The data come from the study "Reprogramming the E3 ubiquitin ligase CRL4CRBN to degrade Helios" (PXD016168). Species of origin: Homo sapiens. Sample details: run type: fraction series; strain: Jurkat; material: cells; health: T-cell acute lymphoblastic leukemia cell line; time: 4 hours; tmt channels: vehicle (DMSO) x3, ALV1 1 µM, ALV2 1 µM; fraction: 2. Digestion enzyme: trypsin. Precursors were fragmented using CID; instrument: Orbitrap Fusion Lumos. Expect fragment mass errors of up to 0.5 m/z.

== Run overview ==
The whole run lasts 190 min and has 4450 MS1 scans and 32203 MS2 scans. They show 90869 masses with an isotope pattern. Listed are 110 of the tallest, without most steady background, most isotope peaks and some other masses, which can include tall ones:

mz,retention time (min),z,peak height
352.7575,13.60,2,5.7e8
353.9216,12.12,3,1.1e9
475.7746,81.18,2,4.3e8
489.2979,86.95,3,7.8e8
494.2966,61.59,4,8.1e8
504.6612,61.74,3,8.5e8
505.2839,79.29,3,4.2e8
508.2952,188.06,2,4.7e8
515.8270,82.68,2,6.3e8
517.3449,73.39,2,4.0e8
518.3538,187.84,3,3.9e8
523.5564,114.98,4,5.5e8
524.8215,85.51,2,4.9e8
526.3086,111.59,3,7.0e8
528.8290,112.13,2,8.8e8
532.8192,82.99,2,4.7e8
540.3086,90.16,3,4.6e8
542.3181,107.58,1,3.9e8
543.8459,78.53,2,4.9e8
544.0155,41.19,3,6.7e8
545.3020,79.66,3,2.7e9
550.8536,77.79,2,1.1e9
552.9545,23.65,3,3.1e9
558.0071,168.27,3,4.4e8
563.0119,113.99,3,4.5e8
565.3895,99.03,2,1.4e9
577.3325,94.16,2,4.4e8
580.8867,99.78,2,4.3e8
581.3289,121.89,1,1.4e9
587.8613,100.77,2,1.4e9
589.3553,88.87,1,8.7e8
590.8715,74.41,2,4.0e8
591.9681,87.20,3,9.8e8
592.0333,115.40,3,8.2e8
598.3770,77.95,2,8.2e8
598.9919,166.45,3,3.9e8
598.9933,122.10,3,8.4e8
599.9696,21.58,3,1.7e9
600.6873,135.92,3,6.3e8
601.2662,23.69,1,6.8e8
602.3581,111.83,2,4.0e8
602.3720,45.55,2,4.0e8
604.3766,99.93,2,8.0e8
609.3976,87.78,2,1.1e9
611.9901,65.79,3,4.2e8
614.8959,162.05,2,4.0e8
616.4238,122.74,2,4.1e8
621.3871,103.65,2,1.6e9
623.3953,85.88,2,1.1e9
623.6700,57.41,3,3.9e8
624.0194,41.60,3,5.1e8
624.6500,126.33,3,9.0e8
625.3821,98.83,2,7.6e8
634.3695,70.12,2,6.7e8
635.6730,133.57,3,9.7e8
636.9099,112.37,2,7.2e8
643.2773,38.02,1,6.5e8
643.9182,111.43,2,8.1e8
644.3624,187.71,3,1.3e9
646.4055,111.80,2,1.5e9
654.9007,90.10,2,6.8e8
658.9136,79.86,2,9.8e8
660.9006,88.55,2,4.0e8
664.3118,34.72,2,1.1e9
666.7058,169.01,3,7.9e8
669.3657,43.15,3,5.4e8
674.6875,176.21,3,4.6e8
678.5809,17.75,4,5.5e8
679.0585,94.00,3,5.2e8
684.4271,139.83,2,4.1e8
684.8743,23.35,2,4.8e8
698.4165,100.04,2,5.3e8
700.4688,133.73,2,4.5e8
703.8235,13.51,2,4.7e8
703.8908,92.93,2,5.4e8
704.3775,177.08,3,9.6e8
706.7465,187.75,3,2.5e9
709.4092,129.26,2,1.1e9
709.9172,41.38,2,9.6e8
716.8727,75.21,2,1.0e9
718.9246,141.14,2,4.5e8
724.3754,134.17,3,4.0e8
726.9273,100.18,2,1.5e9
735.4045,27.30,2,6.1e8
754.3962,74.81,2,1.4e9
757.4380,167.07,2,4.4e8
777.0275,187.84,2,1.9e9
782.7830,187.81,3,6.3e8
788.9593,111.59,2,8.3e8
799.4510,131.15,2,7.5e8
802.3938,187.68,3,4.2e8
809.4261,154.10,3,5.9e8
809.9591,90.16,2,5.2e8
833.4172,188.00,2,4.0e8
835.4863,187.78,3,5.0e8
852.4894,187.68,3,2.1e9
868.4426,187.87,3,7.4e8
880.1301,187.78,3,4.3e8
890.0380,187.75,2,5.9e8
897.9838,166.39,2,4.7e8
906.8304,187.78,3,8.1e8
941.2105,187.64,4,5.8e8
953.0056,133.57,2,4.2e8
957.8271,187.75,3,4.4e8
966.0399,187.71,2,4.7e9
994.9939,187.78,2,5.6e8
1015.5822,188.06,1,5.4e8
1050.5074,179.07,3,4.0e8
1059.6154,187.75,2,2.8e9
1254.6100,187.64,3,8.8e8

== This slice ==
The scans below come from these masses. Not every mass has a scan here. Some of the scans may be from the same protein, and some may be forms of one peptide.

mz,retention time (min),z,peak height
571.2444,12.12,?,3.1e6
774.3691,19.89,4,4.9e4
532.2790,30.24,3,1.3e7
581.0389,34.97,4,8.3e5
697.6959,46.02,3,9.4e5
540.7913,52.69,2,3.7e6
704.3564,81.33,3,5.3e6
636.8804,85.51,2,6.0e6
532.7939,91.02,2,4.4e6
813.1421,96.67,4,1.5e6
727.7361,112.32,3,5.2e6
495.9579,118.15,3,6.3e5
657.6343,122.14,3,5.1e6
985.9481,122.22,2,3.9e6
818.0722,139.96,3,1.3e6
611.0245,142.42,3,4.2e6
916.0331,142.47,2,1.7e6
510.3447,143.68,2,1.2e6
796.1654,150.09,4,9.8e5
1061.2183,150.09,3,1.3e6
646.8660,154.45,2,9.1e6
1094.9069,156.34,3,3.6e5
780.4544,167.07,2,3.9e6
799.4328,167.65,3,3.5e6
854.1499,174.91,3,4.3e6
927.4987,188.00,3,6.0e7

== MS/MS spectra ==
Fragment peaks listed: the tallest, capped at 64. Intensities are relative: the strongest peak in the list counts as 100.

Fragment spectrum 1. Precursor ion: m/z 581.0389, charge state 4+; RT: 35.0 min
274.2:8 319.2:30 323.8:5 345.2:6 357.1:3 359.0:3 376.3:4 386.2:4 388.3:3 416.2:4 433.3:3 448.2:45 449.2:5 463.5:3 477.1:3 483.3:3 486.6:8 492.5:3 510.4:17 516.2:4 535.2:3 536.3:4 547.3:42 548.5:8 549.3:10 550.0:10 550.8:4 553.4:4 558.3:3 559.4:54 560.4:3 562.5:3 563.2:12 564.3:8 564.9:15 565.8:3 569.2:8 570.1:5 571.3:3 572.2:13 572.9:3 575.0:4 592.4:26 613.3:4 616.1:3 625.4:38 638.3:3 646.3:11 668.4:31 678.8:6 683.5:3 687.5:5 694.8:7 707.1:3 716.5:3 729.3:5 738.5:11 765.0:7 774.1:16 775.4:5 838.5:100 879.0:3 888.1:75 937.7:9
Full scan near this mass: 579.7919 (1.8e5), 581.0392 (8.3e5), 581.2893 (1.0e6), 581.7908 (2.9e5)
Ranked matches:
* (tmt)-HGEDNDHLQLSAEVVEGSR, 99%
Annotation:
mz,ion
274.2,y5++
319.2,y3
448.2,y4
547.3,y5
548.5,y5 iso1
553.4,b3
559.4,b13+++
592.4,b14+++
625.4,b15+++
638.3,b9++
646.3,y6
668.4,b4 or b16+++
738.5,b11++
774.1,b12++
775.4,y7
838.5,b13++
888.1,b14++
937.7,b15++

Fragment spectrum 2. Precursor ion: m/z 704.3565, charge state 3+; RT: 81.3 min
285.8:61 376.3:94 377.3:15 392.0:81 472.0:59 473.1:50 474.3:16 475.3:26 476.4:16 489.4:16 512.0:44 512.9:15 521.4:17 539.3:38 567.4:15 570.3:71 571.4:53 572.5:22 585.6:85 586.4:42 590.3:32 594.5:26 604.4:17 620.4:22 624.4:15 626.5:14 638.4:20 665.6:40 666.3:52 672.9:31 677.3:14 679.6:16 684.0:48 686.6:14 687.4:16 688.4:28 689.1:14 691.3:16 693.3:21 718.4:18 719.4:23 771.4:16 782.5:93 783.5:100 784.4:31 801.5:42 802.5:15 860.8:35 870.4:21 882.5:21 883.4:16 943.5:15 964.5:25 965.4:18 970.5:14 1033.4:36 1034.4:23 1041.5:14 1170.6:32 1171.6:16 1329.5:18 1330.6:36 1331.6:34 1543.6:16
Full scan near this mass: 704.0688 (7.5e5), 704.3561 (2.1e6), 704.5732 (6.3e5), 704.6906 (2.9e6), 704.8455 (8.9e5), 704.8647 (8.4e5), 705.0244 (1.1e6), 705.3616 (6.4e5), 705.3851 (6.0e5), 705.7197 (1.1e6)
Ranked matches:
* (tmt)-SSAPYFSAEC(cam)PDPPK(tmt), 99%
Annotation:
mz,ion
285.8,y3++
376.3,y1
377.3,y1 iso1
392.0,y5++
472.0,y6++
475.3,b3
512.0,b8-H2O++
570.3,y3
585.6,b9++
665.6,b10++
689.1,y10++
771.4,b12++
782.5,y5
882.5,b6
1329.5,b10

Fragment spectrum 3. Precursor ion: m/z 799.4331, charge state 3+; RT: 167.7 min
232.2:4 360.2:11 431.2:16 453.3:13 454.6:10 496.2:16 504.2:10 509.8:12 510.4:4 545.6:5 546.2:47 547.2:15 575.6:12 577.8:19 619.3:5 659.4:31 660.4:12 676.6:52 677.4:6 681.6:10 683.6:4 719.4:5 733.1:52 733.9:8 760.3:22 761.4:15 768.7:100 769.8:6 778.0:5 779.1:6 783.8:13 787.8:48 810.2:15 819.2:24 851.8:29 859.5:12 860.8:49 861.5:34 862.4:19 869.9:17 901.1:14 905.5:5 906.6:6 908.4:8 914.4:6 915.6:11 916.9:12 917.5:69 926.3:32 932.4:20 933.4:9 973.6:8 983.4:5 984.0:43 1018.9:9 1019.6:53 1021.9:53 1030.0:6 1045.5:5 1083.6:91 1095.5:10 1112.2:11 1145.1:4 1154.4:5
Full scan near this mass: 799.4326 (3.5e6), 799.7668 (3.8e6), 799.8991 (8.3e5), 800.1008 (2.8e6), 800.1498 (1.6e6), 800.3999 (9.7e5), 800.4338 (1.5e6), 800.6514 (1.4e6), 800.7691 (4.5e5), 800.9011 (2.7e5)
Ranked matches:
* (tmt)-HPQTIVLMSDLATTLDAQGR, 99%
Annotation:
mz,ion
232.2,y2
360.2,y3
431.2,y4
453.3,b6++
509.8,b7++
546.2,y5
547.2,y5 iso1
575.6,b8++
659.4,y6
660.4,y6 iso1
676.6,b10++
733.1,b11++
760.3,y7
768.7,b12++
810.2,b13-H2O++
819.2,b13++
861.5,y8
862.4,y8 iso1
869.9,b14++
905.5,b6
914.4,y9-H2O
926.3,b15++
932.4,y9
933.4,y9 iso1
983.4,b16++
1018.9,b17++
1045.5,y10
1083.6,b18++

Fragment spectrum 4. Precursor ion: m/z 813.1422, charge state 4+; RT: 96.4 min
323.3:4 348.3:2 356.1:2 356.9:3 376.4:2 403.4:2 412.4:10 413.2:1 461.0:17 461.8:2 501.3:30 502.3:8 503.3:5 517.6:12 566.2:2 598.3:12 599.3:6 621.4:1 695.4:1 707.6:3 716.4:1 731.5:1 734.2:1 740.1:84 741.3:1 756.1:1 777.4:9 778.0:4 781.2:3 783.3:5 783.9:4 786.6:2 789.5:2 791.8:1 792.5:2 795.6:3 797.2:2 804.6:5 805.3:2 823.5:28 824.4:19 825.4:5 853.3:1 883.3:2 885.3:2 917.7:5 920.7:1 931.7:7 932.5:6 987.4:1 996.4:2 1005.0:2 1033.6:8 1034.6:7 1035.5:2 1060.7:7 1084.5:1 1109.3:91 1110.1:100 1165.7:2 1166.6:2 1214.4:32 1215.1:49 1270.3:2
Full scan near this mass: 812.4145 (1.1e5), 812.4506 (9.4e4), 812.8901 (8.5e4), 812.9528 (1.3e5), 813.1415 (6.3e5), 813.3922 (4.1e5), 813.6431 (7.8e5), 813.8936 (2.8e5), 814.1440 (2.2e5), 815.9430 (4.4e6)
Ranked matches: unassigned

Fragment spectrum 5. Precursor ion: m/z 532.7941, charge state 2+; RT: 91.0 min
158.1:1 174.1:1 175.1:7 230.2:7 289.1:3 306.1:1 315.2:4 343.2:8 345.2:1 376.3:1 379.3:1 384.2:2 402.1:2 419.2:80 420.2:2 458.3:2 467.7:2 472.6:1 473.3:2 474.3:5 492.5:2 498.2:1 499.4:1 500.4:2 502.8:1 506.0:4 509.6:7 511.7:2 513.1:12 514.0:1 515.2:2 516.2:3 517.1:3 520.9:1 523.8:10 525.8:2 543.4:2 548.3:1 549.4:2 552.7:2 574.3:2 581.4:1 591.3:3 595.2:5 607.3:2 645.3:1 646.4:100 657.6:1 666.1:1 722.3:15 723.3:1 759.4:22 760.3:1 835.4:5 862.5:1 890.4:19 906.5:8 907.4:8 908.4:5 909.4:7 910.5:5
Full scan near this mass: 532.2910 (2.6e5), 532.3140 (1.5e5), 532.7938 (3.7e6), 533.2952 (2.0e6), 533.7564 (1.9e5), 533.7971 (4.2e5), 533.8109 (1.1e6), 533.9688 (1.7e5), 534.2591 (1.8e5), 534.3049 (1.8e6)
Ranked matches:
* (tmt)-IMGDLMR, 95%
Annotation:
mz,ion
175.1,y1
289.1,y2-NH3
315.2,a1
343.2,b1
402.1,y3-NH3
419.2,y3
420.2,y3 iso1
474.3,b2
513.1,b3-H2O
514.0,b3-H2O iso1
516.2,y4-H2O
523.8,precursor-H2O++
591.3,y5
646.4,b4
722.3,y6
723.3,y6 iso1
759.4,b5
760.3,b5 iso1
890.4,b6

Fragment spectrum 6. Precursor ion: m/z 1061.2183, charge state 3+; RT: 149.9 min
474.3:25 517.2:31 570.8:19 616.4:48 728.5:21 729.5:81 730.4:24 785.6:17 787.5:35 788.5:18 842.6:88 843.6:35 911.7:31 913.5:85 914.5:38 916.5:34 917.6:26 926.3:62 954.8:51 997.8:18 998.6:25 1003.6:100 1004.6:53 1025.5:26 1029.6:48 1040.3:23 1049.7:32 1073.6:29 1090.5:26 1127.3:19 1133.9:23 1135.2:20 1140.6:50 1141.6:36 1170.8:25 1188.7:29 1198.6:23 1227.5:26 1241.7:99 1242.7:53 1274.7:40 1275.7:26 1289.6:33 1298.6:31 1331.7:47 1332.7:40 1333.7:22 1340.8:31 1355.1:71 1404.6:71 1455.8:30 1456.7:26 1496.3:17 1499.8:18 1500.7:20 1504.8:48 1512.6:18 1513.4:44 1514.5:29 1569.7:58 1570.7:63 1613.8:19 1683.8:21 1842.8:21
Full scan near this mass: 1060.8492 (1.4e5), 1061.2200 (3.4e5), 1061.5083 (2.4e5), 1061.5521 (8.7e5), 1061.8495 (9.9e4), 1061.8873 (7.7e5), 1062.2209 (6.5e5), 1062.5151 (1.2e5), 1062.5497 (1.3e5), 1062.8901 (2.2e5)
Ranked matches:
* (tmt)-GTEVILAC(cam)NSGPALNDVTHSESLIVAER, 99%
Annotation:
mz,ion
474.3,y4
517.2,b3
570.8,y10++
616.4,b4
728.5,y13++
729.5,b5
730.4,b5 iso1
785.6,y14++
787.5,y7
788.5,y7 iso1
842.6,b6
843.6,b6 iso1
913.5,b7
914.5,b7 iso1
916.5,y8
917.6,y8 iso1
926.3,y17++
954.8,y18++
997.8,y19++
1003.6,y9
1004.6,y9 iso1
1073.6,b8
1090.5,b19++
1133.9,b20++
1135.2,y21++
1140.6,y10
1141.6,y10 iso1
1170.8,y22++
1198.6,b21++
1227.5,y23++
1241.7,y11 or b22++
1274.7,b10
1275.7,b10 iso1
1298.6,b23++
1331.7,b11
1332.7,b11 iso1
1340.8,y12
1355.1,b24++
1404.6,b25++
1455.8,y13
1456.7,y13 iso1
1499.8,b13
1500.7,b13 iso1
1504.8,b27++
1569.7,y14
1570.7,y14 iso1

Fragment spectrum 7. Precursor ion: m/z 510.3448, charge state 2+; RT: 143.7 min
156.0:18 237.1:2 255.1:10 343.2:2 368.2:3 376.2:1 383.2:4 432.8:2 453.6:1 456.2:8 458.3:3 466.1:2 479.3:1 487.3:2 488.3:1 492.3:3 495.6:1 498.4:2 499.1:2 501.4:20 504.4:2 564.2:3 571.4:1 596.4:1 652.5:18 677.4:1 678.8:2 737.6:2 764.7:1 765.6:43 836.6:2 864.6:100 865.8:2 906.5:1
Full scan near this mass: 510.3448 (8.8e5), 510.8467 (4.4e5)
Ranked matches:
* (tmt)-LLPVLVH, 99%
Annotation:
mz,ion
156.0,y1
237.1,y2-H2O
255.1,y2
368.2,y3
456.2,b2
501.4,precursor-H2O++
564.2,y5
652.5,b4
765.6,b5
864.6,b6
865.8,b6 iso1

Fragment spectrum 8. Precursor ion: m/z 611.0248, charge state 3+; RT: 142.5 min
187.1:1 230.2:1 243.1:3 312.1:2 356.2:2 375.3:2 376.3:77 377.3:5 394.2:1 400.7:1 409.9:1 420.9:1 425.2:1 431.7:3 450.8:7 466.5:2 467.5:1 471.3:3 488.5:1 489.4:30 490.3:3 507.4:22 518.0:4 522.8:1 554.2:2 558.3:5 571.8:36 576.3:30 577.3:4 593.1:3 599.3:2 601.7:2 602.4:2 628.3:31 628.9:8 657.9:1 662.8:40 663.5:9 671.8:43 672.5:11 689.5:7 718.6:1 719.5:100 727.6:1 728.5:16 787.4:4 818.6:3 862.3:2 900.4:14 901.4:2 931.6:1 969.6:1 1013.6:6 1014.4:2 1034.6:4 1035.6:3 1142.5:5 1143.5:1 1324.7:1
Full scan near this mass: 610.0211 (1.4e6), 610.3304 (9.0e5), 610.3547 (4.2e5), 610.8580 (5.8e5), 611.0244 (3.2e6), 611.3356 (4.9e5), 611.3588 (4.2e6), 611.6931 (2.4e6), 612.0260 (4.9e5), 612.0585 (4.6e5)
Ranked matches:
* (tmt)-QEDNAIIEISLK(tmt), 99%
Annotation:
mz,ion
376.3,y1
377.3,y1 iso1
450.8,b6++
471.3,y2-H2O
489.4,y2
490.3,y2 iso1
507.4,b7++
571.8,b8++
576.3,y3
577.3,y3 iso1
628.3,b9++
662.8,b10-H2O++
671.8,b10++
689.5,y4
719.5,b11-H2O++
728.5,b11++ or y11-H2O++
787.4,b5
818.6,y5
900.4,b6
901.4,b6 iso1
931.6,y6
1013.6,b7
1014.4,b7 iso1
1142.5,b8
1143.5,b8 iso1

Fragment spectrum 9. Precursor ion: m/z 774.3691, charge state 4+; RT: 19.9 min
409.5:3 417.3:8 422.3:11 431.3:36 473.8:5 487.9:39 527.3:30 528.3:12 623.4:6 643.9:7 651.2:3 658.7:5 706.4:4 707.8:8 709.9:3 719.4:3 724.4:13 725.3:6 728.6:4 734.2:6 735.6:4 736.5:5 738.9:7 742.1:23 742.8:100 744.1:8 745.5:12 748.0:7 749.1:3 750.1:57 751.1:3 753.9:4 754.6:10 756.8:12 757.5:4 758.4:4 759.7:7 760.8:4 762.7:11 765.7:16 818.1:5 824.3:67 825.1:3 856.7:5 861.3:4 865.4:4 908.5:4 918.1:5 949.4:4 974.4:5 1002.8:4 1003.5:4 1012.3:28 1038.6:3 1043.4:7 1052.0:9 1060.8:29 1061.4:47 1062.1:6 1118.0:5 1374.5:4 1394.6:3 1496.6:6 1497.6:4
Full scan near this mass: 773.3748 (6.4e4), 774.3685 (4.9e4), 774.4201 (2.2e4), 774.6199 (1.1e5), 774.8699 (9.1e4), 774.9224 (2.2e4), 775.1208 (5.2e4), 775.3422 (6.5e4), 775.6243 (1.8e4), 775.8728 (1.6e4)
Ranked matches:
* (tmt)-APPQTHLPSGASSGTGSASATHGGGS(ph)PPGTR, 90%
Annotation:
mz,ion
422.3,b6-H2O++
431.3,b6++
487.9,b7++
527.3,y5
528.3,y5 iso1
623.4,b4
643.9,b11++
706.4,b5-H2O
707.8,y24+++
724.4,b5
725.3,b5 iso1
738.9,y16++
745.5,y25+++
750.1,precursor-H3PO4++++
818.1,y18++
824.3,b26-H3PO4+++
865.4,y9
1012.3,y23++ or y24-H3PO4++
1052.0,y24-H2O++
1061.4,y24++

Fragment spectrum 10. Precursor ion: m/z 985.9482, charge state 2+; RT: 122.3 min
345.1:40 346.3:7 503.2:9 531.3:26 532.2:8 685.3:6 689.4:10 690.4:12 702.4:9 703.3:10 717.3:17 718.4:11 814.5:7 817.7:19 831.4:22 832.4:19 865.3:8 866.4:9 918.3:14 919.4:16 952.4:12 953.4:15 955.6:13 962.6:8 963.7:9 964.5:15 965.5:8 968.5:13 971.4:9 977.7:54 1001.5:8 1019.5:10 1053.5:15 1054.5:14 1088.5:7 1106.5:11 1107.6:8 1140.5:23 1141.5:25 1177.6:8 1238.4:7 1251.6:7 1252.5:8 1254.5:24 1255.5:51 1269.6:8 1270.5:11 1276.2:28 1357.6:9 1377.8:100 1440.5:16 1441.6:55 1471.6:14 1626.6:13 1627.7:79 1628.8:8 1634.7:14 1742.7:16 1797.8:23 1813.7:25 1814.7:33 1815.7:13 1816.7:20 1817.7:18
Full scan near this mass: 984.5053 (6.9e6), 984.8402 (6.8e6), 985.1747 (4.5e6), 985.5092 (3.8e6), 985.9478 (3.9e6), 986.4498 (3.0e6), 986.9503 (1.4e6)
Ranked matches:
* (tmt)-DWWNSTSYSNYYR, 99%
Annotation:
mz,ion
345.1,b1
503.2,a2
531.3,b2
532.2,b2 iso1
685.3,y5-NH3
689.4,a3
702.4,y5
717.3,b3
814.5,b4-NH3
831.4,b4
865.3,y6
918.3,b5
952.4,y7
1001.5,b6-H2O
1019.5,b6
1053.5,y8
1088.5,b7-H2O
1106.5,b7
1107.6,b7 iso1
1140.5,y9
1251.6,b8-H2O
1252.5,b8-NH3
1254.5,y10
1269.6,b8
1440.5,y11
1626.6,y12

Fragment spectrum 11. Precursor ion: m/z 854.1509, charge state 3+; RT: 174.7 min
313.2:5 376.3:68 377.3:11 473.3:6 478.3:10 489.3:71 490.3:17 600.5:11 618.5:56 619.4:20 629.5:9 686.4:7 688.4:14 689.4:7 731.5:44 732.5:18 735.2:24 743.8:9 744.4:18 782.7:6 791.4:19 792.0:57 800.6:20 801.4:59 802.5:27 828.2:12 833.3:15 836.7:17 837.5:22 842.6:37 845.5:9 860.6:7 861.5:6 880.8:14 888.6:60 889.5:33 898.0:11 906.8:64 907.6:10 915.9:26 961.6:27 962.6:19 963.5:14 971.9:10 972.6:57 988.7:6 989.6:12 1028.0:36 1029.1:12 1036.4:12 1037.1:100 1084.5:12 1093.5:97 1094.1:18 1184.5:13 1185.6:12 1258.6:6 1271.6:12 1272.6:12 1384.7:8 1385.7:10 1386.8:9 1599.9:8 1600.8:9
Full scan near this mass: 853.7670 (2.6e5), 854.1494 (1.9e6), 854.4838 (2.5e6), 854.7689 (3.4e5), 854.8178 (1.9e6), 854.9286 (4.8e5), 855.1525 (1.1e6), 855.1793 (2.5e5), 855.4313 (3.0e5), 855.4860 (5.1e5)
Ranked matches:
* (tmt)-TM(ox)PILSPGNTQTLTELELK(tmt), 99%
Annotation:
mz,ion
376.3,y1
377.3,y1 iso1
478.3,b2
489.3,y2
490.3,y2 iso1
600.5,y3-H2O
618.5,y3
619.4,y3 iso1
629.5,b10++
688.4,b4
689.4,b4 iso1
731.5,y4
732.5,y4 iso1
743.8,b12++
791.4,b13-H2O++
800.6,b13++
801.4,b5
802.5,b5 iso1
828.2,y13-H2O++
860.6,y5
880.8,y14++
888.6,b6
889.5,b6 iso1
906.8,b15-H2O++
915.9,b15++
961.6,y6
962.6,y6 iso1
971.9,b16++
1036.4,b17++
1093.5,b18++
1385.7,b11
1386.8,b11 iso1
1599.9,b13
1600.8,b13 iso1

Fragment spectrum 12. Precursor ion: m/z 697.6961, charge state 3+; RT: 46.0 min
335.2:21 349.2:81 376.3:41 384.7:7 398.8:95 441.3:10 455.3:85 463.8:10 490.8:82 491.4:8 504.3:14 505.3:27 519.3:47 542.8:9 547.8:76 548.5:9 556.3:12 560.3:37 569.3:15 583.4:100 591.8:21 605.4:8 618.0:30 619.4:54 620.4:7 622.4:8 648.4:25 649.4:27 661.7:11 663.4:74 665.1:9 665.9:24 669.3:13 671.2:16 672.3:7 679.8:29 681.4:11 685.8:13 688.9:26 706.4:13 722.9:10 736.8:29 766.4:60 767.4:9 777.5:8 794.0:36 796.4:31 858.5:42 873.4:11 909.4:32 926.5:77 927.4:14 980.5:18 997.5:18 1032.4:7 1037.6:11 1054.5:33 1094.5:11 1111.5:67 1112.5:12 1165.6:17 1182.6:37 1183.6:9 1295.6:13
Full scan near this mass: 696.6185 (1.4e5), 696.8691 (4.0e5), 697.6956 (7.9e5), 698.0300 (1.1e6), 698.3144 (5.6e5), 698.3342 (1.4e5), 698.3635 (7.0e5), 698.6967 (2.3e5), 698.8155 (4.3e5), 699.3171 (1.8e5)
Ranked matches:
* (tmt)-SNEHVLAGGAC(cam)FNEK(tmt), 99%
Annotation:
mz,ion
349.2,b4++
376.3,y1
398.8,b5++
455.3,b6++
463.8,y5++
490.8,b7++
505.3,y2
519.3,b8++
547.8,b9++
556.3,y8++
560.3,b3
583.4,b10++
591.8,y9++
619.4,y3
620.4,y3 iso1
648.4,y10++
663.4,b11++
688.9,y11-H2O++
736.8,b12++
766.4,y4
767.4,y4 iso1
794.0,b13++
796.4,b5
858.5,b14++
909.4,b6
926.5,y5
927.4,y5 iso1
980.5,b7
997.5,y6
1037.6,b8
1054.5,y7
1094.5,b9
1111.5,y8
1112.5,y8 iso1
1165.6,b10
1182.6,y9
1183.6,y9 iso1
1295.6,y10

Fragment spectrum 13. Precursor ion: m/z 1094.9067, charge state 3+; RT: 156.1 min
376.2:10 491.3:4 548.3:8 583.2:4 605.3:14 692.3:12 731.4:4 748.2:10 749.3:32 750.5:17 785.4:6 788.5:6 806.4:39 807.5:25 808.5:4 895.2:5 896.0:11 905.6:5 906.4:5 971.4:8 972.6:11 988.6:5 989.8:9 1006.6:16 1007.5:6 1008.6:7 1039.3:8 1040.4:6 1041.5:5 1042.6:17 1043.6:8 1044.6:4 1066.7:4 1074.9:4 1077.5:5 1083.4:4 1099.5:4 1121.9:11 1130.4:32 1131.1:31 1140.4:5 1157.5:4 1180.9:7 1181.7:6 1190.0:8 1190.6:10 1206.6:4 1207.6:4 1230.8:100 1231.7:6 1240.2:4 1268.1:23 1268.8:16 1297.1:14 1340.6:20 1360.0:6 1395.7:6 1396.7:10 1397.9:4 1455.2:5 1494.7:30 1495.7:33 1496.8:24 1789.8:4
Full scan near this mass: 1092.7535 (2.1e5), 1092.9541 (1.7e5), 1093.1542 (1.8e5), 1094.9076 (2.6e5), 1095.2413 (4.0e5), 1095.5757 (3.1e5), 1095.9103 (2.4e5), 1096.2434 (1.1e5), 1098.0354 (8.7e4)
Ranked matches:
* (tmt)-NGVVDAWAGPAQVPEEGAVTVTVGGSGGDK(tmt), 99%
Annotation:
mz,ion
376.2,y1
491.3,y2
548.3,y3
605.3,y4
692.3,y5
731.4,y6-H2O
748.2,b13++
749.3,y6
750.5,y6 iso1
785.4,b6
806.4,y7
807.5,y7 iso1
895.2,y17++
905.6,y8
971.4,b7
989.8,b18++
1006.6,y9
1007.5,y9 iso1
1008.6,y19++
1039.3,b19++
1042.6,b8
1043.6,b8 iso1
1099.5,b9
1130.4,b21-H2O++
1190.0,b22++
1206.6,y11
1268.1,b24++
1395.7,b12
1396.7,b28++
1494.7,b13
1495.7,b13 iso1

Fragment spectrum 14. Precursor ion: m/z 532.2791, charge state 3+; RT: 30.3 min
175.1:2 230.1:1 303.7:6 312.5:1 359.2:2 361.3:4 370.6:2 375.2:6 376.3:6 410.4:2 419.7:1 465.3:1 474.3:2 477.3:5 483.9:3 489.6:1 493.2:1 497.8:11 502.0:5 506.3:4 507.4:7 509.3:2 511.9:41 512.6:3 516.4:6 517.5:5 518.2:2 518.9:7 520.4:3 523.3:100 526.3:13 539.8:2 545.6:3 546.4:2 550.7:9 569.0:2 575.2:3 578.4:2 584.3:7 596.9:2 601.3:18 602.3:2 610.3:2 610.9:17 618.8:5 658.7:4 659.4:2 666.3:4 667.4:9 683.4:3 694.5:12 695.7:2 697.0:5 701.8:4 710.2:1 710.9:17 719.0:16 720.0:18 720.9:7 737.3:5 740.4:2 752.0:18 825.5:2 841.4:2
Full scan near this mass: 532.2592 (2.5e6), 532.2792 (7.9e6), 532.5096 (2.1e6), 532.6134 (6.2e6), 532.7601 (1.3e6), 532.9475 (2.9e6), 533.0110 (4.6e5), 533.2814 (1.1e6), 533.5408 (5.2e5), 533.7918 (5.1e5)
Ranked matches:
* (tmt)-EFC(cam)ATRPELSR, 99%
Annotation:
mz,ion
175.1,y1
359.2,b1
375.2,y3
497.8,b6++
506.3,b2
526.3,precursor-H2O+++
601.3,y5
602.3,y5 iso1
610.9,b8++
618.8,y10++
666.3,b3
667.4,b9++
710.9,b10++
737.3,b4

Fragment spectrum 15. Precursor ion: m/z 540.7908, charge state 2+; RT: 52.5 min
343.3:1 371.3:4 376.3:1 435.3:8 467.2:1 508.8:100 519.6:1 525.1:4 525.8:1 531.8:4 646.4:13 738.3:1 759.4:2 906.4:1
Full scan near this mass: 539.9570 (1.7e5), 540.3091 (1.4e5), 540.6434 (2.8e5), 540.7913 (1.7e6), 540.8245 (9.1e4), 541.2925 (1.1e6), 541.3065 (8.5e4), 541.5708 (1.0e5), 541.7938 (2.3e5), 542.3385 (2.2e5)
Against scan 5, this peptide measures about 15.99 Da heavier. Recurring here: that scan's b1 and b4. Moved by the same mass: that scan's y3 to 435.3.
Ranked matches:
* (tmt)-IMGDLM(ox)R, 99%
Annotation:
mz,ion
343.3,b1
435.3,y3
531.8,precursor-H2O++
646.4,b4

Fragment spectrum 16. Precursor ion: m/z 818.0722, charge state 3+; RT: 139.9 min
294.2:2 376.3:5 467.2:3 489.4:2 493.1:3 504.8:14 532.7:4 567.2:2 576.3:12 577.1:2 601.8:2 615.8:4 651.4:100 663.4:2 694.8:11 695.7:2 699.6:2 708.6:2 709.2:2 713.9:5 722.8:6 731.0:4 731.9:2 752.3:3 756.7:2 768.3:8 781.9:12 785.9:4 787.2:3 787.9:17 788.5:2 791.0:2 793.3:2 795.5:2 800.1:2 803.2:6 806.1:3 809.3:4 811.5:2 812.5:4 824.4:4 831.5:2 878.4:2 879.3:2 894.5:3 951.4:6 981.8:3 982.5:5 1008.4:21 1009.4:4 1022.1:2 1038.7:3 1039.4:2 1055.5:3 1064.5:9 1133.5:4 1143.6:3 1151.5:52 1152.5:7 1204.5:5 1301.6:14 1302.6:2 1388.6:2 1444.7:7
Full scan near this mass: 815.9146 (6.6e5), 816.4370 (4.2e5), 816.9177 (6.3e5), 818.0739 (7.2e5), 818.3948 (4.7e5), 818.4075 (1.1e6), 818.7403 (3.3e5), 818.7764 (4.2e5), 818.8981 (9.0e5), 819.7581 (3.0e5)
Ranked matches:
* (tmt)-EAEAYTGLSPPVPSFNC(cam)EVR, 90%
Annotation:
mz,ion
504.8,y8++
576.3,b9++
615.8,b10-H2O++
651.4,y11++
694.8,y12++
713.9,b12-H2O++
722.8,b12++
793.3,b5
824.4,y6
894.5,b6
951.4,b7
1008.4,y8
1009.4,y8 iso1
1064.5,b8
1133.5,b9-H2O
1151.5,b9
1152.5,b9 iso1
1204.5,y10
1301.6,y11
1302.6,y11 iso1
1388.6,y12
1444.7,b12

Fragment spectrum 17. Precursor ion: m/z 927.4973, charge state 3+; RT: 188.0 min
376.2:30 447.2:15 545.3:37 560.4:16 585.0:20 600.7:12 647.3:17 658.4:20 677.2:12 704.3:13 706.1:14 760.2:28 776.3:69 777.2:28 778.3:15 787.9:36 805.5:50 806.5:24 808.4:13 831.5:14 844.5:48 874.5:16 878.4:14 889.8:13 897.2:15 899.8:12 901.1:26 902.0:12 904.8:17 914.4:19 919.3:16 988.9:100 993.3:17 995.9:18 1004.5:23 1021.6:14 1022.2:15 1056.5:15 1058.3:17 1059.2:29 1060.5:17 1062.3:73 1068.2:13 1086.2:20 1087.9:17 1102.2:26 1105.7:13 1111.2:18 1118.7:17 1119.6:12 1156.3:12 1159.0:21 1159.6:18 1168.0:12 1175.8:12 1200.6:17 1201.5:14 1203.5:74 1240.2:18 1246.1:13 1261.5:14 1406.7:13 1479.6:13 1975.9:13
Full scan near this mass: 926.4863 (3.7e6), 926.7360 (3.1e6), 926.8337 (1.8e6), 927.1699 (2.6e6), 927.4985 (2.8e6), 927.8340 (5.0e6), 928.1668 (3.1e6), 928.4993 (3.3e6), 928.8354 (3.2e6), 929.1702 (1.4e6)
Ranked matches:
* (tmt)-ANFTLPDVGDFLDEVLFIELQR, 90%
Annotation:
mz,ion
545.3,y4
658.4,y5
704.3,b11++
776.3,b5
777.2,b5 iso1
805.5,y6
806.5,y6 iso1
897.2,y15++
988.9,b16++
1062.3,b17++
1118.7,b18++
1406.7,b11
1975.9,b16

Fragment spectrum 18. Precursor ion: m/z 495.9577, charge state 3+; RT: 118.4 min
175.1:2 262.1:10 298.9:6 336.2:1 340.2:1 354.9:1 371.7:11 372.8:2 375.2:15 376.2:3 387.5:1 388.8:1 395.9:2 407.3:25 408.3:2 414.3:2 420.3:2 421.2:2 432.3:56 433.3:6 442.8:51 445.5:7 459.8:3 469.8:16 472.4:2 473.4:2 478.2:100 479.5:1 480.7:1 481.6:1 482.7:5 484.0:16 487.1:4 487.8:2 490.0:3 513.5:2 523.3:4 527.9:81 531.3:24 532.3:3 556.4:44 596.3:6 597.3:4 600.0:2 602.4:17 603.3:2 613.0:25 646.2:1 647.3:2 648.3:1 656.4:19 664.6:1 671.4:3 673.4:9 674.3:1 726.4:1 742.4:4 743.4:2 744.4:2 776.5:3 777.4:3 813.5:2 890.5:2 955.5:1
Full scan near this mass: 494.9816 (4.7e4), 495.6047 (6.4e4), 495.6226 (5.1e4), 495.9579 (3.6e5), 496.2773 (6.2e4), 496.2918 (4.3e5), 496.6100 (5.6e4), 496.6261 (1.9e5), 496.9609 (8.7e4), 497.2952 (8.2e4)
Ranked matches:
* (tmt)-ALDAAAAAAVGLSR, 99%
Annotation:
mz,ion
175.1,y1
262.1,y2
371.7,b6++
375.2,y3
376.2,y3 iso1
407.3,b7++
432.3,y4
433.3,y4 iso1
442.8,b8++
478.2,b9++
490.0,precursor-H2O+++
527.9,b10++
531.3,y5
532.3,y5 iso1
556.4,b11++
602.4,y6
603.3,y6 iso1
613.0,b12++
656.4,b13++
671.4,b5
673.4,y7
674.3,y7 iso1
742.4,b6
743.4,b6 iso1
744.4,y8
813.5,b7
955.5,b9

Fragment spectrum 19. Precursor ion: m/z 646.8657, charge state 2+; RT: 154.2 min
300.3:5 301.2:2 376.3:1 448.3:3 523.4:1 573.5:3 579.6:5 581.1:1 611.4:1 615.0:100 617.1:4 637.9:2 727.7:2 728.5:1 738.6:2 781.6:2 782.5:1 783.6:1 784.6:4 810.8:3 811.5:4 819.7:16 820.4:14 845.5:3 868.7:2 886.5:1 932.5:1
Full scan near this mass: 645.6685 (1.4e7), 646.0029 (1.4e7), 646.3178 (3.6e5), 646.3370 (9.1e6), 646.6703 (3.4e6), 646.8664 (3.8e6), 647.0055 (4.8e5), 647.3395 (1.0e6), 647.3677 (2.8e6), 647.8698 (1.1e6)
Ranked matches:
* (tmt)-LM(ox)LLESWR, 90%
Annotation:
mz,ion
448.3,y3
845.5,b5

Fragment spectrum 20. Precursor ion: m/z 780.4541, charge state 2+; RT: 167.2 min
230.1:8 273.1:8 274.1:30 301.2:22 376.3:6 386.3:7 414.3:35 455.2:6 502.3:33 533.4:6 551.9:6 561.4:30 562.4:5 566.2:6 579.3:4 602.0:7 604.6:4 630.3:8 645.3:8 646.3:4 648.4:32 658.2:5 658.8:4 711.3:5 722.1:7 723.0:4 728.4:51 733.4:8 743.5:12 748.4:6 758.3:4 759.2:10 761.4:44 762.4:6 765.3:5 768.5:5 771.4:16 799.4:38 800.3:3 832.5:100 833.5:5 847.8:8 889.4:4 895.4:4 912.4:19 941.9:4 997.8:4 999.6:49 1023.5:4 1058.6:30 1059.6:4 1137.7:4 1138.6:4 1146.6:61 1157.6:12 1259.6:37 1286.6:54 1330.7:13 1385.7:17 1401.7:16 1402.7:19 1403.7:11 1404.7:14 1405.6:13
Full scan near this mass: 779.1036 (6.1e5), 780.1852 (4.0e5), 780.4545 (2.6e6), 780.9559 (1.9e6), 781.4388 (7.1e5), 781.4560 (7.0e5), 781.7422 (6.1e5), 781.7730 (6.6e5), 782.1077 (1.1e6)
Ranked matches:
* (tmt)-ALFSLAPEVEVR, 99%
Annotation:
mz,ion
273.1,a1
274.1,y2
301.2,b1
386.3,a2
414.3,b2
502.3,y4
533.4,a3
561.4,b3
562.4,b3 iso1
630.3,b4-H2O or y11++
648.4,b4
711.3,y6-NH3
728.4,y6
733.4,a5
743.5,b5-H2O
761.4,b5
762.4,b5 iso1
771.4,precursor-H2O++
799.4,y7
800.3,y7 iso1
832.5,b6
833.5,b6 iso1
895.4,y8-NH3
912.4,y8
999.6,y9
1058.6,b8
1059.6,b8 iso1
1146.6,y10
1157.6,b9
1259.6,y11
1286.6,b10
1385.7,b11

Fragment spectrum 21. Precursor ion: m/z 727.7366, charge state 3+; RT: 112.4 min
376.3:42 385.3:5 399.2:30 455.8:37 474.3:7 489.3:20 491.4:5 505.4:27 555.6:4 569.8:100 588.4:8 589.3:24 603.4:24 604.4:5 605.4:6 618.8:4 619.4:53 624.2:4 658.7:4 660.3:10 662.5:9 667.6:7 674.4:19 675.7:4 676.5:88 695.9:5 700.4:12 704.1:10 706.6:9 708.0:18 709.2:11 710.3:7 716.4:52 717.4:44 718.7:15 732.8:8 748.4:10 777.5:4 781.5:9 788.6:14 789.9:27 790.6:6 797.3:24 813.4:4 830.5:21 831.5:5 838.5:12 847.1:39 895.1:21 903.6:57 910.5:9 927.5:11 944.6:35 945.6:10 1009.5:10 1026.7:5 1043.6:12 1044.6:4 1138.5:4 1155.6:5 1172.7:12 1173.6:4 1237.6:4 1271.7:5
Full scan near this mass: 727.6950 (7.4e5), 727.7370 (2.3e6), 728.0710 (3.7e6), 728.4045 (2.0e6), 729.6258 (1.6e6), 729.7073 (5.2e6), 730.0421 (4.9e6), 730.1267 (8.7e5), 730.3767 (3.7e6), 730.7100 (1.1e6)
Ranked matches:
* (tmt)-EN(deam)DAHLVEVNLNNIK(tmt), 95%
Annotation:
mz,ion
376.3,y1
399.2,b5++
455.8,b6++
474.3,b2
489.3,y2
505.4,b7++
569.8,b8++
589.3,b3
603.4,y3
604.4,y3 iso1
619.4,b9++
660.3,b4
676.5,b10++
700.4,y4-NH3
717.4,y4
732.8,b11++
789.9,b12++
797.3,b5 or y12++
830.5,y5
831.5,y5 iso1
847.1,b13++
903.6,b14++
910.5,b6
927.5,y6-NH3
944.6,y6
945.6,y6 iso1
1009.5,b7
1026.7,y7-NH3
1043.6,y7
1044.6,y7 iso1
1138.5,b8
1155.6,y8-NH3
1172.7,y8
1173.6,y8 iso1
1237.6,b9
1271.7,y9

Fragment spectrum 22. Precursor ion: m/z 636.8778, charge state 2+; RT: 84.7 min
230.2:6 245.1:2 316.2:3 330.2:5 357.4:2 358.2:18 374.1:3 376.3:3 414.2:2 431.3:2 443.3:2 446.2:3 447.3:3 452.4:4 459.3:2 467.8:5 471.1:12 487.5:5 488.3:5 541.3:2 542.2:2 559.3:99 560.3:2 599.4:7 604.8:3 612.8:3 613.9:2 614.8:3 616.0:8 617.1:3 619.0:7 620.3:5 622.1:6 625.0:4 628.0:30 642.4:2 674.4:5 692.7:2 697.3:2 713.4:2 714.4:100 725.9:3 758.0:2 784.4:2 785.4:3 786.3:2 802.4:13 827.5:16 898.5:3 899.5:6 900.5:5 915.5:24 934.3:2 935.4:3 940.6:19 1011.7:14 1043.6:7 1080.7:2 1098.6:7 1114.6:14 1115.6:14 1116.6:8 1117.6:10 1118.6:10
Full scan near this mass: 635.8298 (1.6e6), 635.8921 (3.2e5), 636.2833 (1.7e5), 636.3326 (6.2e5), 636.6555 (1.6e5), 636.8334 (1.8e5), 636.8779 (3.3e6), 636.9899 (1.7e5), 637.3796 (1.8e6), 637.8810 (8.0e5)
Ranked matches:
* (tmt)-QIQDLLASR, 99%
Annotation:
mz,ion
245.1,y2-NH3
316.2,y3-NH3
330.2,a1
358.2,b1
443.3,a2
446.2,y4
541.3,y5-H2O
559.3,y5
560.3,y5 iso1
599.4,b3
628.0,precursor-H2O++
674.4,y6
697.3,b4-NH3
714.4,b4
784.4,y7-H2O
785.4,y7-NH3
802.4,y7
827.5,b5
898.5,y8-NH3
915.5,y8
940.6,b6
1011.7,b7
1080.7,b8-H2O
1098.6,b8

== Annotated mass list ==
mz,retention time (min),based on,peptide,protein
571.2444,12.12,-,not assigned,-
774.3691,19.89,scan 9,(tmt)-APPQTHLPSGASSGTGSASATHGGGS(ph)PPGTR,BAG6
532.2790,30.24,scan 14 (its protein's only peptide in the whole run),(tmt)-EFC(cam)ATRPELSR,GRK6 (rests on one peptide)
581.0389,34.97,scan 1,(tmt)-HGEDNDHLQLSAEVVEGSR,PJA2
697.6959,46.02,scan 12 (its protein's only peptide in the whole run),(tmt)-SNEHVLAGGAC(cam)FNEK(tmt),ZFYVE9 (rests on one peptide)
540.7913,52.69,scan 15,(tmt)-IMGDLM(ox)R,NUP85
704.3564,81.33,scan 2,(tmt)-SSAPYFSAEC(cam)PDPPK(tmt),TBCK
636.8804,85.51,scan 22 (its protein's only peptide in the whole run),(tmt)-QIQDLLASR,TGFBRAP1 (rests on one peptide)
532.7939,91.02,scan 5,(tmt)-IMGDLMR,NUP85
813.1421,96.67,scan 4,not assigned,-
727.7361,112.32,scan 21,(tmt)-EN(deam)DAHLVEVNLNNIK(tmt),TMOD3
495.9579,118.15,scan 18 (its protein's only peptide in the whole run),(tmt)-ALDAAAAAAVGLSR,RBM15B (rests on one peptide)
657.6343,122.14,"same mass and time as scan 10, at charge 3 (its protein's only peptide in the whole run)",(tmt)-DWWNSTSYSNYYR,SOAT1 (rests on one peptide)
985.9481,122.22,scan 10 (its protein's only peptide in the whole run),(tmt)-DWWNSTSYSNYYR,SOAT1 (rests on one peptide)
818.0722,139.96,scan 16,(tmt)-EAEAYTGLSPPVPSFNC(cam)EVR,PJA2
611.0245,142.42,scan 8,(tmt)-QEDNAIIEISLK(tmt),TTC19
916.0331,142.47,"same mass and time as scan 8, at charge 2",(tmt)-QEDNAIIEISLK(tmt),TTC19
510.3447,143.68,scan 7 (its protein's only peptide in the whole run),(tmt)-LLPVLVH,MTX1 (rests on one peptide)
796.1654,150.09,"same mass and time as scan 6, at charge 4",(tmt)-GTEVILAC(cam)NSGPALNDVTHSESLIVAER,PANK4
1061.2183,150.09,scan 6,(tmt)-GTEVILAC(cam)NSGPALNDVTHSESLIVAER,PANK4
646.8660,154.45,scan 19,(tmt)-LM(ox)LLESWR,CRNKL1
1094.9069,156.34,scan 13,(tmt)-NGVVDAWAGPAQVPEEGAVTVTVGGSGGDK(tmt),SPN
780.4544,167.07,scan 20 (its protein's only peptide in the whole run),(tmt)-ALFSLAPEVEVR,GTPBP8 (rests on one peptide)
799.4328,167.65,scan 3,(tmt)-HPQTIVLMSDLATTLDAQGR,TTC19
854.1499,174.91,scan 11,(tmt)-TM(ox)PILSPGNTQTLTELELK(tmt),NUP85
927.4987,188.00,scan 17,(tmt)-ANFTLPDVGDFLDEVLFIELQR,HNRNPUL1

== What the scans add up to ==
- Scans 1 and 16: 2 peptides of E3 ubiquitin-protein ligase Praja-2 (PJA2, O43164). These scans cover residues 174-192 and 208-227 of its 708 residues.
- Scans 3 and 8: 2 peptides of Tetratricopeptide repeat protein 19, mitochondrial (TTC19, Q6DKK2). These scans cover residues 173-184 and 275-294 of its 380 residues.
- Scans 5, 11 and 15: 2 peptides of Nuclear pore complex protein Nup85 (NUP85, Q9BW27). These scans cover residues 232-257 of its 656 residues.